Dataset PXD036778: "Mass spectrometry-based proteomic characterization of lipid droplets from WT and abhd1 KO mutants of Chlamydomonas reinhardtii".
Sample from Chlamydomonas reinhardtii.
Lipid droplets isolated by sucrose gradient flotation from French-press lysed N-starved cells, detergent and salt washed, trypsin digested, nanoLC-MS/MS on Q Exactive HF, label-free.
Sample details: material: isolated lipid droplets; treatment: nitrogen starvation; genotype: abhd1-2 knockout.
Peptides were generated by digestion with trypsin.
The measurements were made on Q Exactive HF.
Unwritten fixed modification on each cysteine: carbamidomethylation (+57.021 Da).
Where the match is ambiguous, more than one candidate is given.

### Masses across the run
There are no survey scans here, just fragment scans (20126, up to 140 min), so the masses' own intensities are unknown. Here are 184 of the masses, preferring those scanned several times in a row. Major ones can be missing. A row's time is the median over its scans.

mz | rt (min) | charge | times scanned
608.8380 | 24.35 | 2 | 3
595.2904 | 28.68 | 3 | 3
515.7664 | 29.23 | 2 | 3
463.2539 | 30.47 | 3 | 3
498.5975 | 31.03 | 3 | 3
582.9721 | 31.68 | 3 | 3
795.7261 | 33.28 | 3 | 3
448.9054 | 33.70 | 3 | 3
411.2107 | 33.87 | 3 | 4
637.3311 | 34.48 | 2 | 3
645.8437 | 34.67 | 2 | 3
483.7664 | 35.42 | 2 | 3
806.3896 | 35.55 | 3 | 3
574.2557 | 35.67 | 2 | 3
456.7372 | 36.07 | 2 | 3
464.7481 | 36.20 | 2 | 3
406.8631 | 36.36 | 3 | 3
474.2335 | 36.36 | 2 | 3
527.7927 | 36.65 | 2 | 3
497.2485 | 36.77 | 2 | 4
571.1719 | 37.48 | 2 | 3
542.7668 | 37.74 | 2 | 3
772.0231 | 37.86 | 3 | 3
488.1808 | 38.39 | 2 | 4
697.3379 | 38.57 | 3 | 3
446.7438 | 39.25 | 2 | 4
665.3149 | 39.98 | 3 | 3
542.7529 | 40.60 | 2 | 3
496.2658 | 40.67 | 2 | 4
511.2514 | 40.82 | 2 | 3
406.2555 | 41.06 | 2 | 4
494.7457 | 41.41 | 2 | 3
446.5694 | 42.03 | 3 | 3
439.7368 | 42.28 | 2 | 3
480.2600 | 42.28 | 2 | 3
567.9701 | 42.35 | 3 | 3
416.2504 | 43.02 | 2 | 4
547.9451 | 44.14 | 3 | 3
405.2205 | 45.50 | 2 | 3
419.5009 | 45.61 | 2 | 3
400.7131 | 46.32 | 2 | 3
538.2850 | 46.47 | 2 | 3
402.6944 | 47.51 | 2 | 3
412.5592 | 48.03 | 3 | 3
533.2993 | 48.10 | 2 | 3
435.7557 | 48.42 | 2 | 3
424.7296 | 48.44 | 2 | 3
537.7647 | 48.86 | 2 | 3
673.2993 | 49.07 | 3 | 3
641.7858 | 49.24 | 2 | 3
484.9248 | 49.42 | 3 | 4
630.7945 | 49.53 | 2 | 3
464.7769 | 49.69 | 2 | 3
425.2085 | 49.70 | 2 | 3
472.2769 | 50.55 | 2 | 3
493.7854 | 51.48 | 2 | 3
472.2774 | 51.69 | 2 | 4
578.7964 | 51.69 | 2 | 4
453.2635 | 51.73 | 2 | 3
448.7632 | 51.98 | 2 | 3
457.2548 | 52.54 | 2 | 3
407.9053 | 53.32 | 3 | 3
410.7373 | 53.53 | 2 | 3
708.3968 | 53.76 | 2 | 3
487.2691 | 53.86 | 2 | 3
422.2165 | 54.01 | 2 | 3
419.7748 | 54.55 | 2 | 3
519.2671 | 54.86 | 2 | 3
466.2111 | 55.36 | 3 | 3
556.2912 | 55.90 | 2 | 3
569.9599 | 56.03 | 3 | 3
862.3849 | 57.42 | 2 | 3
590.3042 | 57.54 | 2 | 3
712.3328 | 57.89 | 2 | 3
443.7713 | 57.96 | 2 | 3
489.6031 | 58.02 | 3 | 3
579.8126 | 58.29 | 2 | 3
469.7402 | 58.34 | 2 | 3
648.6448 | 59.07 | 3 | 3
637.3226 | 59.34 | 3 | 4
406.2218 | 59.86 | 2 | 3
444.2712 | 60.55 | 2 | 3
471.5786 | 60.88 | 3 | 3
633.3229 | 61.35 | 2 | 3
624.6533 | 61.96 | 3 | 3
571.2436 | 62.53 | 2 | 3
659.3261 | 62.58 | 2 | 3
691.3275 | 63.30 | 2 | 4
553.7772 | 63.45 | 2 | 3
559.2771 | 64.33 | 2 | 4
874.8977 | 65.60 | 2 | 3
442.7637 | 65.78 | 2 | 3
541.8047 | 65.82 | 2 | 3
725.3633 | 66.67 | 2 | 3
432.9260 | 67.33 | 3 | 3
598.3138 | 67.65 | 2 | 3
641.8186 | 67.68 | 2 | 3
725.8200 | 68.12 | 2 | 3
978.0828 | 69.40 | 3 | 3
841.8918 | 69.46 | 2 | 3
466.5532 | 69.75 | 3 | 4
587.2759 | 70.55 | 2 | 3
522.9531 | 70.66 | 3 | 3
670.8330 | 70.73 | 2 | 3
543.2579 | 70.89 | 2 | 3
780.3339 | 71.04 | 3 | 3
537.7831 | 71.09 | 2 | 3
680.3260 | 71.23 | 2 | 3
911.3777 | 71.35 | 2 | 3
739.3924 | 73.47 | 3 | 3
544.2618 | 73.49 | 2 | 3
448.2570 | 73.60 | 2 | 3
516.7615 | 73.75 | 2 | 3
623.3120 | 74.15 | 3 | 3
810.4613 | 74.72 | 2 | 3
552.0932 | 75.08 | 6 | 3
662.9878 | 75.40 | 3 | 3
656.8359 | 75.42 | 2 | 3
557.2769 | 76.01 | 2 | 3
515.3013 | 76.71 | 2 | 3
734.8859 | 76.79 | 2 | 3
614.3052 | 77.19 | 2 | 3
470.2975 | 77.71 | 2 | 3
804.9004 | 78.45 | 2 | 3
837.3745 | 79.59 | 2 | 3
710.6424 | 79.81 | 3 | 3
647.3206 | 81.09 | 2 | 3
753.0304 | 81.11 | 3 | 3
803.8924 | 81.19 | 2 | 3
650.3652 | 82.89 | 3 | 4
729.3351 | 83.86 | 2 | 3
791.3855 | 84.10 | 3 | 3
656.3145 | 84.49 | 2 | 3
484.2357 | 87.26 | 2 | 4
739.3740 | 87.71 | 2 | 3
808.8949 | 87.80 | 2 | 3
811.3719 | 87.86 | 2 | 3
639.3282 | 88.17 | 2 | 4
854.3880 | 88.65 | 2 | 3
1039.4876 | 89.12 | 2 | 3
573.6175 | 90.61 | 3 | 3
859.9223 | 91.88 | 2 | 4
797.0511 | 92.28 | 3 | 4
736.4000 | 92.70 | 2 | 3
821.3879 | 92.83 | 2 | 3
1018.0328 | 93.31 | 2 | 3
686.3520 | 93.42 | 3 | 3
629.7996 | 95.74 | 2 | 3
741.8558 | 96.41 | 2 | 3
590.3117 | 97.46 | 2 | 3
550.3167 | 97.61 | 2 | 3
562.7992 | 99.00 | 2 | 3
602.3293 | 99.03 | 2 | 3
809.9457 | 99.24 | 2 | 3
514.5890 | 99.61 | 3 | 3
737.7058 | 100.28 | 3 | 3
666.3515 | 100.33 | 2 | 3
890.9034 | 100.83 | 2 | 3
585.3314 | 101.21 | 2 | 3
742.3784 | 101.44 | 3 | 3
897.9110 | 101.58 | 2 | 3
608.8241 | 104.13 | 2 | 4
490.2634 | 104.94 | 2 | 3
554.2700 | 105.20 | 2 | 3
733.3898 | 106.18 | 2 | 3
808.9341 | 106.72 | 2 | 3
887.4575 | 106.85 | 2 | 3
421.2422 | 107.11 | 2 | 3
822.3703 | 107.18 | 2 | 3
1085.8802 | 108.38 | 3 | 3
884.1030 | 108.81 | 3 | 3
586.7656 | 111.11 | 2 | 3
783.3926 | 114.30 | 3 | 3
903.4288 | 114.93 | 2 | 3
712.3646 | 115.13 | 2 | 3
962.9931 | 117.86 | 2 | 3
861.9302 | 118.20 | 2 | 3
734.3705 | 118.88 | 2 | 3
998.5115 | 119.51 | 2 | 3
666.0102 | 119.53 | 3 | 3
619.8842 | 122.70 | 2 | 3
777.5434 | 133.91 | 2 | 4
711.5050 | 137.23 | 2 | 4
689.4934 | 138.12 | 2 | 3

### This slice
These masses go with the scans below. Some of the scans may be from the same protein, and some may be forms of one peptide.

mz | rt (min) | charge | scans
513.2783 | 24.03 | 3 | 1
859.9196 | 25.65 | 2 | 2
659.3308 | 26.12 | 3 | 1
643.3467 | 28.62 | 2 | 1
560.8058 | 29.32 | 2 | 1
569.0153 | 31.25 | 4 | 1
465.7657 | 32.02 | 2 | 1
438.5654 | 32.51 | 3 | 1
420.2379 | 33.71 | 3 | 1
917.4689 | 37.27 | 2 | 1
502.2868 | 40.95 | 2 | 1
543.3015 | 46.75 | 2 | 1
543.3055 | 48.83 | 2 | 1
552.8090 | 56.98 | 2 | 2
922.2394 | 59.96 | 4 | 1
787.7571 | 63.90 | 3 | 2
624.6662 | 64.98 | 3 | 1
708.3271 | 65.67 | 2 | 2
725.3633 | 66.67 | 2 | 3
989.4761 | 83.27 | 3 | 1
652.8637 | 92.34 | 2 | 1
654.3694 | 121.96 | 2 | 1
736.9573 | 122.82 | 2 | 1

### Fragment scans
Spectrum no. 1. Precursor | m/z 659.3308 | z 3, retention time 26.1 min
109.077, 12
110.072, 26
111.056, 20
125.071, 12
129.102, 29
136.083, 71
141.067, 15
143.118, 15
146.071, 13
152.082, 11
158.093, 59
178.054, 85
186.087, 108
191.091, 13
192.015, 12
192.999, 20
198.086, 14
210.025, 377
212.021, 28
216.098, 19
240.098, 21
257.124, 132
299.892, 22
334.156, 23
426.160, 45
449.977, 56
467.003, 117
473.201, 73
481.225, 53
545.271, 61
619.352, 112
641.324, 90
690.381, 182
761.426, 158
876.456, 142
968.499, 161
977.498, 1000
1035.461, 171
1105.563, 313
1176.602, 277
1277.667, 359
Assigned peaks:
a2+	158.093
b2+	186.087
int(NT-H2O)	198.086
int(NT)	216.098
b3-NH3+	240.098
b3+	257.124
y6+	619.352
y7+	690.381
y8+	761.426
y9+	876.456
y10+	977.498
y11+	1105.563
y12+	1176.602
Leading candidate: NAAVNTQTAQTDAASGAKTR [99%]
From: Ysc84 actin-binding domain-containing protein (CHLRE_03g156250v5, A0A2K3DW14)

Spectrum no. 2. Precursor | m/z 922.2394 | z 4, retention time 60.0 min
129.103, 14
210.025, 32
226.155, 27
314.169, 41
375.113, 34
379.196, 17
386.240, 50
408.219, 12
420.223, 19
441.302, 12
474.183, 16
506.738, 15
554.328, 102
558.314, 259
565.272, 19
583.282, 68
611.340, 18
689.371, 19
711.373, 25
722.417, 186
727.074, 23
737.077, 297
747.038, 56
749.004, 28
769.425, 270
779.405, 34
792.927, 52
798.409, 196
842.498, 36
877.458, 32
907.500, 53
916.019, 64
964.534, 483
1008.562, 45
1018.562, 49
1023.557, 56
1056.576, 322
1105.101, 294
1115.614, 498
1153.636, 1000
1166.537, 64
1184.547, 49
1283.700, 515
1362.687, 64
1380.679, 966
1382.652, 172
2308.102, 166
Assigned peaks:
y1-H2O+	129.103
int(KP)	226.155
b4+	375.113
int(PPPS)	379.196
y4+	386.240
int(PPPQ)	420.223
b5+	474.183
b10++	506.738
y6+	554.328
y12++	558.314
int(PGQQAT)	583.282
y8+	722.417
y23+++	737.077
y24+++	769.425
y19-NH3++	907.500
y19++	916.019
y20++	964.534
y11+	1018.562
y22++	1056.576
y23++	1105.101
y12+	1115.614
y24++	1153.636
b12-H2O+	1166.537
b12+	1184.547
y14+	1283.700
b14-H2O+	1362.687
b14+	1380.679
Leading candidate: DSGDVKPGQQATPVPPPSPPPQPKPAPPAQPAPAPAAK [90%]
From: Gliding motility related CaM kinase (CHLRE_16g665364v5, Q6V8K6)

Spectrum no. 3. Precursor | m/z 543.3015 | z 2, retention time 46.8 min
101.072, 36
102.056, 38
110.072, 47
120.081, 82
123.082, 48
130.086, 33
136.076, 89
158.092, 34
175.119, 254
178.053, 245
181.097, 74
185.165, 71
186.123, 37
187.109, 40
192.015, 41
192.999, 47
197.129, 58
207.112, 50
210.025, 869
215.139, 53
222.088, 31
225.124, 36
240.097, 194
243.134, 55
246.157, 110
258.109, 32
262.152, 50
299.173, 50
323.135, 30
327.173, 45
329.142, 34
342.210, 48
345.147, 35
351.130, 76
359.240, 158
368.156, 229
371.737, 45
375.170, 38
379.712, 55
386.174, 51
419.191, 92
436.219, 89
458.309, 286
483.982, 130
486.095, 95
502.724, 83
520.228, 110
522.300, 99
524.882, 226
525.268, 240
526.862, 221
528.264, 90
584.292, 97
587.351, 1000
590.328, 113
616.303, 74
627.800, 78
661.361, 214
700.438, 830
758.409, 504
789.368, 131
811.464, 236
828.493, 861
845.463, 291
Assigned peaks:
immonium Q	101.072
a1+	102.056
y1-NH3+	158.092
y1+	175.119
int(LE-CO)	215.139
int(LE-H2O)	225.124
b2-H2O+	240.097
int(LE)	243.134
y2+	246.157
b2+	258.109
y3-NH3+	342.210
y3+	359.240
b3-H2O+	368.156
b3+	386.174
y4+	458.309
y5+	587.351
y6+	700.438
y7-NH3+	811.464
y7+	828.493
Leading candidate: EQQLEVIAR [99%]
From: formate C-acetyltransferase (CHLRE_01g044800v5, A0A2K3E7P1)

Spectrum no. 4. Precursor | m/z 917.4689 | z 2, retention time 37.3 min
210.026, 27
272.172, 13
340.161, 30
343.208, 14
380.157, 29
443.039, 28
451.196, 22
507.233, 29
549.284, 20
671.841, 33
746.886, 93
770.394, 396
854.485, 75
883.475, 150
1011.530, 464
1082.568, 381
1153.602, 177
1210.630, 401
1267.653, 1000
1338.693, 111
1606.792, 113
Assigned peaks:
y2+	272.172
int(QGGP)	340.161
y3+	343.208
b7-H2O+	549.284
y18++	746.886
y8+	770.394
y9+	883.475
y11+	1011.530
y12+	1082.568
y13+	1153.602
y14+	1210.630
y15+	1267.653
y16+	1338.693
y20+	1606.792
Leading candidate: VQGGPGAGGAAGAIGGGQQAPR [99%]
From: ER membrane protein complex subunit 7 beta-sandwich domain-containing protein (CHLRE_07g340650v5, A8ITL8)

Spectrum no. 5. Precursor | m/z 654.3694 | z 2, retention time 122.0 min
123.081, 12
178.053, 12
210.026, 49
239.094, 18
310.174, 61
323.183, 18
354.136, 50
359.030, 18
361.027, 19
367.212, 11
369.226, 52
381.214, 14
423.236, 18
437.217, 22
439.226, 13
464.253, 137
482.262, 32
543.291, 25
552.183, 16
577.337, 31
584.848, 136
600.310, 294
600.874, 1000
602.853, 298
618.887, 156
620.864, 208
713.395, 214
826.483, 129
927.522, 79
Assigned peaks:
b3+	310.174
y3+	369.226
b4+	381.214
y4-NH3+	439.226
b5-H2O+	464.253
b5+	482.262
y5+	543.291
b6-H2O+	577.337
y6+	600.310
y7+	713.395
y8+	826.483
y9+	927.522
Leading candidate: (-17.03)-QVVATLLGSSPPR [99%]
From: Oxidoreductase (CHLRE_12g559350v5, A0A2K3D5K8)

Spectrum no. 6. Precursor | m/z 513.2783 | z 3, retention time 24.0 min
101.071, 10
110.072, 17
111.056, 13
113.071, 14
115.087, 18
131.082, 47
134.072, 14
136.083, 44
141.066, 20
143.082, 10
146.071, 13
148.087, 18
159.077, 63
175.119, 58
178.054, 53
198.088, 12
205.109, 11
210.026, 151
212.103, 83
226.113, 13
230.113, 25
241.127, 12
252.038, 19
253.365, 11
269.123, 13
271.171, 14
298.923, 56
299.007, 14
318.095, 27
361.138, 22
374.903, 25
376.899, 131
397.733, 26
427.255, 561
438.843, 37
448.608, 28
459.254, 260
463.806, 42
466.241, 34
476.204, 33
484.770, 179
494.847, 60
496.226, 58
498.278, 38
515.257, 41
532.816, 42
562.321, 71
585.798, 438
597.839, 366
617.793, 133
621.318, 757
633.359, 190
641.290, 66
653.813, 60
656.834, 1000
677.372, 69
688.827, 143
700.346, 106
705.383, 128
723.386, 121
Assigned peaks:
a2+	101.071
b2-H2O+	111.056
y1+	175.119
y11++	562.321
y12++	597.839
y13++	633.359
y15++	705.383
Leading candidate: GAGSAAAGRPAPQSAIR [70%]
From: SAM domain-containing protein (CHLRE_16g687966v5, A0A2K3CW66), if the peptide is right

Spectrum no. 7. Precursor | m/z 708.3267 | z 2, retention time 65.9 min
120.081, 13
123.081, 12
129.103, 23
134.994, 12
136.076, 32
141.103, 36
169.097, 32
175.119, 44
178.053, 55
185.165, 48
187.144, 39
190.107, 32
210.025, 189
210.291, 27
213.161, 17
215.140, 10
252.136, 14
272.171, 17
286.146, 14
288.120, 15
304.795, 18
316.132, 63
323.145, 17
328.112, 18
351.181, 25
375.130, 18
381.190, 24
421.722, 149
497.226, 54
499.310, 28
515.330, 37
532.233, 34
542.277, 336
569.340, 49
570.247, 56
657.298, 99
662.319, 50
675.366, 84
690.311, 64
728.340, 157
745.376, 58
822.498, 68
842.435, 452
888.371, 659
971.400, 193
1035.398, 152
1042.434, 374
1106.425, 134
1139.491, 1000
Assigned peaks:
immonium F	120.081
immonium Y	136.076
y1+	175.119
a2+	185.165
b2+	213.161
int(PAM(+15.99))	316.132
y4+	542.277
y5+	657.298
y6+	728.340
y7+	888.371
y8-CH4SO+	971.400
y8+	1035.398
y9+	1106.425
y10-CH4SO+	1139.491
Leading candidate: IVPAM(+15.99)CADYGFR [99%]
From: Ubiquinol oxidase (CHLRE_03g172500v5, A8IEF7)

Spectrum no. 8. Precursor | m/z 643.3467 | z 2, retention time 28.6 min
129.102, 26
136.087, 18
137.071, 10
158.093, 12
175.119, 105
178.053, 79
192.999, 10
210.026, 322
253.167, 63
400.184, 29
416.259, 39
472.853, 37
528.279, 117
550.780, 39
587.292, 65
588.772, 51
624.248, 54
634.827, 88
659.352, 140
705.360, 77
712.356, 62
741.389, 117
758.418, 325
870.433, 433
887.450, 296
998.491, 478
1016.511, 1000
Assigned peaks:
y1-NH3+	158.093
y1+	175.119
b2-NH3+	253.167
y3+	416.259
b4+	528.279
precursor-NH3++	634.827
y5+	659.352
b6+	741.389
y6+	758.418
b7+	870.433
y7+	887.450
b8+	998.491
y8+	1016.511
Leading candidate: LREEVNEQIR [99%]
From: formate C-acetyltransferase (CHLRE_01g044800v5, A0A2K3E7P1)

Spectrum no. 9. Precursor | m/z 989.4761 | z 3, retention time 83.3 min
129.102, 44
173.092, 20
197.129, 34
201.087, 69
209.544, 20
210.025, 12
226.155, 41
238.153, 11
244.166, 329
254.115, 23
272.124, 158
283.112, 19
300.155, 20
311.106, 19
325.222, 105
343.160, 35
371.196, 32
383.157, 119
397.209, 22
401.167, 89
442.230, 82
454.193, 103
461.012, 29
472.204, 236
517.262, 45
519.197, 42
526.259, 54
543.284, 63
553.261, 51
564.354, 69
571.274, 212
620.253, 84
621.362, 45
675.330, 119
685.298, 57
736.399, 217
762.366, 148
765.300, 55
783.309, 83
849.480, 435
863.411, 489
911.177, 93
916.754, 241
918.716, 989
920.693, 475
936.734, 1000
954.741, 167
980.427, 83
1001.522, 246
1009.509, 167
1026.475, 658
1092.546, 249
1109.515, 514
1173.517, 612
Assigned peaks:
y1-H2O+	129.102
a2+	173.092
b2+	201.087
y2-H2O+	226.155
y2+	244.166
b3-H2O+	254.115
b3+	272.124
int(EAV)	300.155
int(PVK)	325.222
int(AAEA)	343.160
int(AEAV)	371.196
b4-H2O+	383.157
int(EAVP)	397.209
b4+	401.167
b5-H2O+	454.193
b5+	472.204
y5+	517.262
b6-H2O+	553.261
int(PVKPAA)	564.354
b6+	571.274
y7+	675.330
y8+	762.366
y9+	863.411
y10+	1026.475
y11-CH4SO+	1109.515
y11+	1173.517
Leading candidate: EAAEAVPVKPAAGDLCTIM(+15.99)YTSGTTGDPK [90%]
From: Long-chain-fatty-acid--CoA ligase (CHLRE_03g182050v5, A8JH58)

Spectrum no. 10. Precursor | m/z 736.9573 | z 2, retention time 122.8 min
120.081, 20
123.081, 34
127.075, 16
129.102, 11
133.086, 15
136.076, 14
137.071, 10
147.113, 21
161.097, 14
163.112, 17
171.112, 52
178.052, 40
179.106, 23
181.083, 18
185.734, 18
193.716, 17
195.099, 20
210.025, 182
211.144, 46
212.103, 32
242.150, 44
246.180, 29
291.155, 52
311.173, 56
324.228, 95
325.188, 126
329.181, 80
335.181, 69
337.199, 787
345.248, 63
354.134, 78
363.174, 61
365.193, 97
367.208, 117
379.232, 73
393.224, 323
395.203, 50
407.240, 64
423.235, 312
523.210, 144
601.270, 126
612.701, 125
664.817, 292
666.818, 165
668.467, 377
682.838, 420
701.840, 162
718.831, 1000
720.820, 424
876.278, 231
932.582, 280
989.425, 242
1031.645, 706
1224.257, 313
Assigned peaks:
y1-H2O+	129.102
immonium Y	136.076
y1+	147.113
b2+	171.112
b3+	242.150
y2+	246.180
int(PLI)	324.228
b4-H2O+	325.188
int(GATV)	329.181
y3+	345.248
y6+	668.467
y8+	932.582
y9+	1031.645
Leading candidate: IGATVVTYPLIVVK [99%]
From: Mitochondrial carrier protein (CHLRE_02g094250v5, A0A2K3E1H9)

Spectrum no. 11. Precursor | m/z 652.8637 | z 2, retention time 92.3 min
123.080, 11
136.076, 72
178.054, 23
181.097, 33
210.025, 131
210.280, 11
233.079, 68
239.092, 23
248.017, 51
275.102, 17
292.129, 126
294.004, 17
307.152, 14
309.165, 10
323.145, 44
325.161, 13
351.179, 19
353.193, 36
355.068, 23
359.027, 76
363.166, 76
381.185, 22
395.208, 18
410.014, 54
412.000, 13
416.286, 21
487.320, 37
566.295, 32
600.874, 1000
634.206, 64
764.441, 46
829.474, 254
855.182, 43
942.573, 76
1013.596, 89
Assigned peaks:
immonium Y	136.076
b2-NH3+	275.102
b2+	292.129
b3+	363.166
y4+	416.286
y5+	487.320
y9+	829.474
y10+	942.573
y11+	1013.596
Leading candidate: YQALGGLDAGLVK [90%]
From: Uncharacterized protein (CHLRE_16g678000v5, A0A2K3CV95)

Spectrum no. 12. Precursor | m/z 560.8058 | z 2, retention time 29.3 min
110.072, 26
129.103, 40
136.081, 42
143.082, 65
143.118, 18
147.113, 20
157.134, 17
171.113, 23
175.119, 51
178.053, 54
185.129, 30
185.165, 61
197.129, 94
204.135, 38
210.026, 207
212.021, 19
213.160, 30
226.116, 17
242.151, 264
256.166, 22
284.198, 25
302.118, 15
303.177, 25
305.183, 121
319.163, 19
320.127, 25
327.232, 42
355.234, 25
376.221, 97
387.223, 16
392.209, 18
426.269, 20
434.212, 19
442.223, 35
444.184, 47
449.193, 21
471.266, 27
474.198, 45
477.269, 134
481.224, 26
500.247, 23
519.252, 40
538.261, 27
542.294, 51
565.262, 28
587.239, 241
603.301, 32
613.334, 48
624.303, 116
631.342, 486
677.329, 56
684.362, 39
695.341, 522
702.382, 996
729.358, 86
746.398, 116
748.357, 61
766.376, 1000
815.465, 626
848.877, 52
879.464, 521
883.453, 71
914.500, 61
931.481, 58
Assigned peaks:
y1-H2O+	129.103
b2+	143.082
int(AV-CO)	143.118
y1+	147.113
int(LA-CO)	157.134
int(AV)	171.113
int(LA)	185.129
int(VL-CO)	185.165
y2+	204.135
int(VL)	213.160
b3+	242.151
int(LAA)	256.166
int(AVL)	284.198
int(AM(+15.99)T-H2O)	302.118
y3+	305.183
int(AM(+15.99)T)	320.127
b4+	355.234
y4+	376.221
b5+	426.269
y5+	477.269
y6+	624.303
y7-CH4SO+	631.342
y7-H2O+	677.329
y7+	695.341
y8-CH4SO+	702.382
y8+	766.376
y9-CH4SO+	815.465
y9+	879.464
Leading candidate: AAVLAAM(+15.99)TATGK [99%]
From: Long-chain-fatty-acid--CoA ligase (CHLRE_03g182050v5, A8JH58)

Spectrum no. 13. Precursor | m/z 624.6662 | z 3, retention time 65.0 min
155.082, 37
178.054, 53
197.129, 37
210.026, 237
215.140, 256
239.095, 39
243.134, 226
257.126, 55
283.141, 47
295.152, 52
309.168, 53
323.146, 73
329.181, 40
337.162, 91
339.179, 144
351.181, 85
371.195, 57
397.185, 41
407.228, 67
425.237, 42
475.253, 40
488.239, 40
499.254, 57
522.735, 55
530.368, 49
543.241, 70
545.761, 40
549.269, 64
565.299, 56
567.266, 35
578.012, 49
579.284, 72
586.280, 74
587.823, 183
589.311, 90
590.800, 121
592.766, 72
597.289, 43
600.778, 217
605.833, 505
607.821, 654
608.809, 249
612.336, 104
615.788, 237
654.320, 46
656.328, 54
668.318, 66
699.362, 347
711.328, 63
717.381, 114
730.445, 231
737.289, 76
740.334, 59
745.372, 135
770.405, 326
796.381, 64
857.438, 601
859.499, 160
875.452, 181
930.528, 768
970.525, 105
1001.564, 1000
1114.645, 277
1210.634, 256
Assigned peaks:
b4+	257.126
int(GSLA)	329.181
y5+	530.368
y7+	730.445
b11-H2O+	740.334
y8+	859.499
y9+	930.528
y10+	1001.564
y11+	1114.645
Leading candidate: AGAGAGAGTGSLAAEEAAALKK [90%]
From: Endoplasmic reticulum transmembrane protein (CHLRE_02g108050v5, A8I3S5)

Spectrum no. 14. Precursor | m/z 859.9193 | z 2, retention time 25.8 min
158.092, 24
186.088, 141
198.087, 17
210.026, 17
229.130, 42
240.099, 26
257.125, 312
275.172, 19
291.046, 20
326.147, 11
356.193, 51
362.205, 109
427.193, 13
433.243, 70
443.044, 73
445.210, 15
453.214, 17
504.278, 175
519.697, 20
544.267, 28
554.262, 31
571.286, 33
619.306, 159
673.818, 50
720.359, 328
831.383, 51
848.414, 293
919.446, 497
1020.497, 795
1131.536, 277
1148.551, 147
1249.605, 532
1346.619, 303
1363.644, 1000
Relative to scan 1, this peptide measures about 257.15 Da lighter. The peaks in common include scan 1's b2+ and b3+. Shifted by that mass: scan 1's y6+ to 362.205 (y4+ here), y7+ to 433.243 (y5+ here), y8+ to 504.278 (y6+ here), y9+ to 619.306 (y7+ here), y10+ to 720.359 (y8+ here).
Assigned peaks:
a2+	158.092
b2+	186.088
a3+	229.130
b3-NH3+	240.099
b3+	257.125
y3+	275.172
b4+	356.193
y4+	362.205
y5+	433.243
b5-NH3+	453.214
y6+	504.278
b6-NH3+	554.262
b6+	571.286
y7+	619.306
y14-NH3++	673.818
y8+	720.359
y9-NH3+	831.383
y9+	848.414
y10+	919.446
y11+	1020.497
y12-NH3+	1131.536
y12+	1148.551
y13+	1249.605
y14-NH3+	1346.619
y14+	1363.644
Leading candidate: NAAVNTQTAQTDAASGAK [99%]
From: Ysc84 actin-binding domain-containing protein (CHLRE_03g156250v5, A0A2K3DW14)

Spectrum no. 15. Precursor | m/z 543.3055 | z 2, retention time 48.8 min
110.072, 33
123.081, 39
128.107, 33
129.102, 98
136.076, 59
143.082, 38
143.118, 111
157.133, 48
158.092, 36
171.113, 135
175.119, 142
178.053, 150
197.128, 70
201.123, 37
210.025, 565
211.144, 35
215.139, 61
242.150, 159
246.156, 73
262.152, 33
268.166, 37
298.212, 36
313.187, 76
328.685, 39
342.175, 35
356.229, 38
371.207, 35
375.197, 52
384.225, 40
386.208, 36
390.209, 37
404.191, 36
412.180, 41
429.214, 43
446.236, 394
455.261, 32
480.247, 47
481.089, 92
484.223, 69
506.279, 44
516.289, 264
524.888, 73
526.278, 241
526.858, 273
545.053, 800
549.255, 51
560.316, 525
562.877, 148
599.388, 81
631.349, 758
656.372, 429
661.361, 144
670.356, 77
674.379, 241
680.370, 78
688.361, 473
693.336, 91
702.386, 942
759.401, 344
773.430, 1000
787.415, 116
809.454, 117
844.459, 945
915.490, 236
Assigned peaks:
int(AA)	143.082
a2+	143.118
y1-NH3+	158.092
b2+	171.113
y1+	175.119
b3+	242.150
y2+	262.152
b4+	313.187
a5+	356.229
b5+	384.225
y3+	390.209
b6+	455.261
y11-NH3++	506.279
y5+	560.316
y6+	631.349
y7+	702.386
y8+	773.430
y9+	844.459
y10+	915.490
Leading candidate: GLAAAAAGLQSR [99%]
From: Uncharacterized protein (CHLRE_05g232752v5, A0A2K3DRW2)

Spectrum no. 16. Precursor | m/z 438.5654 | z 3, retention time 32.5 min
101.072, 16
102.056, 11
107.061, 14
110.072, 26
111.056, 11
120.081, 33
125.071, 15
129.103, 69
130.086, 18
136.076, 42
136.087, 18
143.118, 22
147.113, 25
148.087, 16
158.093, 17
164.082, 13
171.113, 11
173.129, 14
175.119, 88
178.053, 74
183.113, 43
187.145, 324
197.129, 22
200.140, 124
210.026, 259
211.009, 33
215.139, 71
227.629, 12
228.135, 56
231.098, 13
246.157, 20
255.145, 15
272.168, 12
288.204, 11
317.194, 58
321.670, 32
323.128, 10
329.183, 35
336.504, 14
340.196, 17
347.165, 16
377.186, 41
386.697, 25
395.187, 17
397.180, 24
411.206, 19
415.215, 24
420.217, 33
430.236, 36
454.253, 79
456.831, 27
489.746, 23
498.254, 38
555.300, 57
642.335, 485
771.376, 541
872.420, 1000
Assigned peaks:
immonium E	102.056
immonium H	110.072
y1-NH3+	158.093
y1+	175.119
a2+	187.145
b2-H2O+	197.129
int(LN-CO)	200.140
b2+	215.139
y4++	227.629
int(LN)	228.135
int(TE)	231.098
y2+	246.157
y3+	317.194
y6++	321.670
b3+	329.183
y7-H2O++	377.186
y4+	454.253
y5+	555.300
y6+	642.335
y7+	771.376
y8+	872.420
Leading candidate: TLNLTESTHAAR [99%]
From: Uncharacterized protein (CHLRE_07g318350v5, A0A2K3DIV1)

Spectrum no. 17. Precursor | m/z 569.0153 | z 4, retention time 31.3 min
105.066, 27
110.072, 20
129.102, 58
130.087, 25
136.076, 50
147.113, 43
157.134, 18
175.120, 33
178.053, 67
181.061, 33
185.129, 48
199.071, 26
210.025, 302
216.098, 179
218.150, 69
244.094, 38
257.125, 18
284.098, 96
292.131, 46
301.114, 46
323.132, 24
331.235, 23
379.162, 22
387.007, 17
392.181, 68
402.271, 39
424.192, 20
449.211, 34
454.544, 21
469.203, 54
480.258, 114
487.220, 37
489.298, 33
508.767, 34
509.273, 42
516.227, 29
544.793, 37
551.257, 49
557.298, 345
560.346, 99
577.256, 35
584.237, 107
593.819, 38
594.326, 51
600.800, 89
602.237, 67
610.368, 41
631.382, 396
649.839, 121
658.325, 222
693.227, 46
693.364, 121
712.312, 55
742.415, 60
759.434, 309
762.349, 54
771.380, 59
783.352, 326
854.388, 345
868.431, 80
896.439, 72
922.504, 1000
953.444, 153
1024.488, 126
Assigned peaks:
immonium H	110.072
y1-H2O+	129.102
y1-NH3+	130.087
y1+	147.113
y2+	218.150
int(AGQ)	257.125
int(GQD)	301.114
y3+	331.235
y4+	402.271
b5-H2O+	469.203
y9++	480.258
b5+	487.220
y10++	508.767
y10++ isotope	509.273
y11++	557.298
b6-H2O+	584.237
b6+	602.237
y6+	610.368
y13++	658.325
Leading candidate: ETAGQDLNEDSPGPHDHAAIAK [99%]
From: NAR1.3 (Q6IYG1)
Probable second peptide in the scan: SQYQAASAAIK (2+), giving b2+ 216.098, b3+ 379.162, y6+ 560.346, y7+ 631.382, y8+ 759.434, y9+ 922.504

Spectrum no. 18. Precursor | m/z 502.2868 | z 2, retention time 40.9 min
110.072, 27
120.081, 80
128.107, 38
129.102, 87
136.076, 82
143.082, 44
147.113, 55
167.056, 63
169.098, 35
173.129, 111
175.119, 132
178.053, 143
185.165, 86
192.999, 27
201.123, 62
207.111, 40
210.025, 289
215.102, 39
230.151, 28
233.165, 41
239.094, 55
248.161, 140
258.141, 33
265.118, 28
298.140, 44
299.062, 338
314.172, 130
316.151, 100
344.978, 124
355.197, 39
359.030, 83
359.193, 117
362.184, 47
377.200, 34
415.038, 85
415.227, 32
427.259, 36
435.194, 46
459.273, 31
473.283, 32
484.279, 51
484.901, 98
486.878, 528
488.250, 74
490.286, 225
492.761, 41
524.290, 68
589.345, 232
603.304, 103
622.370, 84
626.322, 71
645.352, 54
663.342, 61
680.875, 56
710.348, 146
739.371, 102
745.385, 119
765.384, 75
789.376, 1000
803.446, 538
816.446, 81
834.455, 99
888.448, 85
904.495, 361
Assigned peaks:
y1-H2O+	129.102
y1+	147.113
a2+	173.129
b2+	201.123
y2-H2O+	230.151
y2+	248.161
b3-H2O+	298.140
int(DVV)	314.172
b3+	316.151
y3-H2O+	359.193
y3+	377.200
b4+	415.227
y4+	490.286
y5+	589.345
y7+	803.446
y8+	904.495
Leading candidate: VTDVVLETK [99%]
From: Uncharacterized protein (CHLRE_09g394917v5, A8J0C2)

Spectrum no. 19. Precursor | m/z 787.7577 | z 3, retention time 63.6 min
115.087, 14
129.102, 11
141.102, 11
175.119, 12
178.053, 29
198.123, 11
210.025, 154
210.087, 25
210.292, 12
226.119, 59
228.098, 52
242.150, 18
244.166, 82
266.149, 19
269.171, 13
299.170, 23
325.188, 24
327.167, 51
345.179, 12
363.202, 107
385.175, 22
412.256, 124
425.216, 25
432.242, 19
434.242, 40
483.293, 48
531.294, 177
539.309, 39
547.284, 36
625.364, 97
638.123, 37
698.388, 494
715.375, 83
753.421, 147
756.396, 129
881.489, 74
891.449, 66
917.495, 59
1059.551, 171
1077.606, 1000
Assigned peaks:
y1-H2O+	129.102
int(PQ-CO)	198.123
int(PQ)	226.119
b3-H2O+	228.098
y5++	242.150
y2+	244.166
int(PPA)	266.149
int(QPV)	325.188
b4-H2O+	327.167
b4+	345.179
int(PPPA)	363.202
y4+	412.256
int(PPAPA)	434.242
y5+	483.293
int(PPPAPA)	531.294
y11++	539.309
y7+	625.364
y8+	753.421
y9+	881.489
b10+	891.449
b12+	1059.551
y11+	1077.606
Leading candidate: ASSVPSPPPAPAPQPVQQAAAPAPK [90%]
From: Gliding motility related CaM kinase (CHLRE_16g665364v5, Q6V8K6)

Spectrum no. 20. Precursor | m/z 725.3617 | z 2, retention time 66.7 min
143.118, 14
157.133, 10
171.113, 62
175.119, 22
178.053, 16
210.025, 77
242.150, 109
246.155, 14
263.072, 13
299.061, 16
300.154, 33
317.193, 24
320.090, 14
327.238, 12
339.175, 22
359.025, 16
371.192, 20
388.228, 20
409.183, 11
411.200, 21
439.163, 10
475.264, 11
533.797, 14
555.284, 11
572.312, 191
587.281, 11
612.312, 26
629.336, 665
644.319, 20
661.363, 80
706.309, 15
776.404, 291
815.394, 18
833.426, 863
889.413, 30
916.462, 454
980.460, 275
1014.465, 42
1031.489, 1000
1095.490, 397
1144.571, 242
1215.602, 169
Assigned peaks:
a2+	143.118
b2+	171.113
y1+	175.119
b3+	242.150
y2+	246.155
int(DM(+15.99))	263.072
int(ALD)	300.154
y3+	317.193
int(DM(+15.99)G)	320.090
int(AALD)	371.192
y4+	388.228
y5+	475.264
y6-NH3+	555.284
y6+	572.312
y7-NH3+	612.312
y7+	629.336
y8+	776.404
y9+	833.426
y10-CH4SO+	916.462
y10+	980.460
y11-CH4SO+	1031.489
y11+	1095.490
y12-CH4SO+	1144.571
Leading candidate: VAALDM(+15.99)GFGPSAAAR [99%]
From: Uncharacterized protein (CHLRE_12g535950v5, A8IVJ7)

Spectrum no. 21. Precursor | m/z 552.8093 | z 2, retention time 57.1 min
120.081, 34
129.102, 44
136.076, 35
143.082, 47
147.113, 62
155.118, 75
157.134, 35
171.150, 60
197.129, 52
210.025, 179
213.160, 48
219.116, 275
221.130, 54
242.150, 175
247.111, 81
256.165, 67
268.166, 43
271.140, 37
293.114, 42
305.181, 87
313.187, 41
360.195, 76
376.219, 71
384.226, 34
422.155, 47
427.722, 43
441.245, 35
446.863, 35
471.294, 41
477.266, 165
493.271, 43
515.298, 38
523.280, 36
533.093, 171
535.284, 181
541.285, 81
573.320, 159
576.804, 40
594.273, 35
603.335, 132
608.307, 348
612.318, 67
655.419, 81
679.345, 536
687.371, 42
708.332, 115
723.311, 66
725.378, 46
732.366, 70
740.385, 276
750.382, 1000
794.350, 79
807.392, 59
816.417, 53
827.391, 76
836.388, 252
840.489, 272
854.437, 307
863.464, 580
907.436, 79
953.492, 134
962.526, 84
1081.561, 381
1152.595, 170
Compared with scan 12, this peptide measures about 15.99 Da lighter. The peaks in common include that scan's b2+, b3+, y1+, y3+, y4+ and y5+. Shifted by that mass: scan 12's y6+ to 608.307, y7+ to 679.345, y8+ to 750.382, y9+ to 863.464.
Assigned peaks:
y1-H2O+	129.102
b2+	143.082
y1+	147.113
b3+	242.150
int(LAA)	256.165
y3+	305.181
y4+	376.219
y5+	477.266
y6+	608.307
y7+	679.345
y8-H2O+	732.366
y8+	750.382
y9+	863.464
y10+	962.526
Leading candidate: AAVLAAMTATGK [99%]
From: Long-chain-fatty-acid--CoA ligase (CHLRE_03g182050v5, A8JH58)

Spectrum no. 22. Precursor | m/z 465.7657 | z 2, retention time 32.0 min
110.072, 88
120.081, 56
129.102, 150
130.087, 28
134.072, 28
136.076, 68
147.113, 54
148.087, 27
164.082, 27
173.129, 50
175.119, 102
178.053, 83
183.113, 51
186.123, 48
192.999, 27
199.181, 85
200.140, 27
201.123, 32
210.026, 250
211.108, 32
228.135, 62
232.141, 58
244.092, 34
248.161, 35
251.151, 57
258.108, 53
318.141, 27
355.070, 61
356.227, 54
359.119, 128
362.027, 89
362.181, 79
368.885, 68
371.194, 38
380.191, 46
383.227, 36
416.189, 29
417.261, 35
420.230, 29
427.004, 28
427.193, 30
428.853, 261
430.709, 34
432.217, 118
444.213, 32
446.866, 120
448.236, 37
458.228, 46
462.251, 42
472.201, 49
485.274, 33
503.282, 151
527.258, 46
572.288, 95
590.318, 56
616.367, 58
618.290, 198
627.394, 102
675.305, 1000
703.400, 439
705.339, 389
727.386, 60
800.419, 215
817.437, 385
Assigned peaks:
y1-H2O+	129.102
y1-NH3+	130.087
y1+	147.113
a2+	200.140
b2-NH3+	211.108
b2+	228.135
y3-H2O+	356.227
int(LEQ)	371.194
int(SLEQ)	458.228
y4-H2O+	485.274
y4+	503.282
y5+	616.367
y6+	703.400
y7-NH3+	800.419
y7+	817.437
Leading candidate: LNSLEQVK [99%]
From: Long-chain-fatty-acid--CoA ligase (CHLRE_03g182050v5, A8JH58)

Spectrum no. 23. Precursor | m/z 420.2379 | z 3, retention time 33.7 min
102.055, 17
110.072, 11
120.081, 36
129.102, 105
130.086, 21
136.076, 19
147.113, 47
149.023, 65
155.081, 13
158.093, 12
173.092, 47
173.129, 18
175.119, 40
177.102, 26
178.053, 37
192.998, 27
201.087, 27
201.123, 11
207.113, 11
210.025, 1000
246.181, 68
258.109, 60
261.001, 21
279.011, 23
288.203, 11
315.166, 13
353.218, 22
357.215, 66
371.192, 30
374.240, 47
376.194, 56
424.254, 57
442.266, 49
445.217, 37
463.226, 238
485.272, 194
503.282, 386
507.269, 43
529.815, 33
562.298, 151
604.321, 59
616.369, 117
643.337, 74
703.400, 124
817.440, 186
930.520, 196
Compared with scan 22, the neutral mass is about 328.18 Da heavier. Shared peaks include that scan's y1+, y4+, y5+, y6+ and y7+.
Assigned peaks:
immonium E	102.055
y1-H2O+	129.102
y1-NH3+	130.086
y1+	147.113
a2+	173.092
int(SL-CO)	173.129
b2+	201.087
int(SL)	201.123
y2+	246.181
int(EQ)	258.109
int(LNS)	315.166
y3-NH3+	357.215
int(LEQ)	371.192
y3+	374.240
b4-H2O+	424.254
b4+	442.266
y4-H2O+	485.272
y4+	503.282
b9++	507.269
y9++	529.815
y5+	616.369
b6+	643.337
y6+	703.400
y7+	817.440
y8+	930.520
Leading candidate: AEKLNSLEQVK [99%]
From: Long-chain-fatty-acid--CoA ligase (CHLRE_03g182050v5, A8JH58)

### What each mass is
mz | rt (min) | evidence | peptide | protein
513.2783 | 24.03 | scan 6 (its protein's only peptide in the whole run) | GAGSAAAGRPAPQSAIR (uncertain) | SAM domain-containing protein (A0A2K3CW66), if the peptide is right (rests on one peptide)
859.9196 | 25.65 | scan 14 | NAAVNTQTAQTDAASGAK | Ysc84 actin-binding domain-containing protein (A0A2K3DW14)
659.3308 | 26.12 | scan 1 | NAAVNTQTAQTDAASGAKTR | Ysc84 actin-binding domain-containing protein (A0A2K3DW14)
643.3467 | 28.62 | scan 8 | LREEVNEQIR | formate C-acetyltransferase (A0A2K3E7P1)
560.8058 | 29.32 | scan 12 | AAVLAAM(+15.99)TATGK | Long-chain-fatty-acid--CoA ligase (A8JH58)
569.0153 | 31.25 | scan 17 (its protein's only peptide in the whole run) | ETAGQDLNEDSPGPHDHAAIAK | NAR1.3 (Q6IYG1) (rests on one peptide)
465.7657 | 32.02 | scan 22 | LNSLEQVK | Long-chain-fatty-acid--CoA ligase (A8JH58)
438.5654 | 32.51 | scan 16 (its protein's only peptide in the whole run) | TLNLTESTHAAR | Uncharacterized protein (A0A2K3DIV1) (rests on one peptide)
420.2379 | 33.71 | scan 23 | AEKLNSLEQVK | Long-chain-fatty-acid--CoA ligase (A8JH58)
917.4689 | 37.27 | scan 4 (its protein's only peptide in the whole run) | VQGGPGAGGAAGAIGGGQQAPR | ER membrane protein complex subunit 7 beta-sandwich domain-containing protein (A8ITL8) (rests on one peptide)
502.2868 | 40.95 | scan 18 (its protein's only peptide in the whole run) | VTDVVLETK | Uncharacterized protein (A8J0C2) (rests on one peptide)
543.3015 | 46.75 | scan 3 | EQQLEVIAR | formate C-acetyltransferase (A0A2K3E7P1)
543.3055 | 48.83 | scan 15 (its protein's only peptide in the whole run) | GLAAAAAGLQSR | Uncharacterized protein (A0A2K3DRW2) (rests on one peptide)
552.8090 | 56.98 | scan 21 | AAVLAAMTATGK | Long-chain-fatty-acid--CoA ligase (A8JH58)
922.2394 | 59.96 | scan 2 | DSGDVKPGQQATPVPPPSPPPQPKPAPPAQPAPAPAAK | Gliding motility related CaM kinase (Q6V8K6)
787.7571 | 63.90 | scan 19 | ASSVPSPPPAPAPQPVQQAAAPAPK | Gliding motility related CaM kinase (Q6V8K6)
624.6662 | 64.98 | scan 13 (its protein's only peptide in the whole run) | AGAGAGAGTGSLAAEEAAALKK | Endoplasmic reticulum transmembrane protein (A8I3S5) (rests on one peptide)
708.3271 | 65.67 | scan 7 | IVPAM(+15.99)CADYGFR | Ubiquinol oxidase (A8IEF7)
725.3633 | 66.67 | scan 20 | VAALDM(+15.99)GFGPSAAAR | Uncharacterized protein (A8IVJ7)
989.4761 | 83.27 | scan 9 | EAAEAVPVKPAAGDLCTIM(+15.99)YTSGTTGDPK | Long-chain-fatty-acid--CoA ligase (A8JH58)
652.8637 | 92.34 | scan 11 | YQALGGLDAGLVK | Uncharacterized protein (A0A2K3CV95)
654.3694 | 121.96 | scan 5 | (-17.03)-QVVATLLGSSPPR | Oxidoreductase (A0A2K3D5K8)
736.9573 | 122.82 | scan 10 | IGATVVTYPLIVVK | Mitochondrial carrier protein (A0A2K3E1H9)

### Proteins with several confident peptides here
- Scans 1 and 14: 2 peptides of Ysc84 actin-binding domain-containing protein (CHLRE_03g156250v5, A0A2K3DW14). These scans cover residues 133-152 of its 213 residues.
- Scans 2 and 19: 2 peptides of Gliding motility related CaM kinase (CHLRE_16g665364v5, Q6V8K6). These scans cover residues 17-79 of its 465 residues.
- Scans 3 and 8: 2 peptides of formate C-acetyltransferase (CHLRE_01g044800v5, A0A2K3E7P1). These scans cover residues 293-302 and 816-824 of its 830 residues.
- Scans 9, 12, 21, 22 and 23: 4 peptides of Long-chain-fatty-acid--CoA ligase (CHLRE_03g182050v5, A8JH58). These scans cover residues 203-231 and 587-609 of its 667 residues.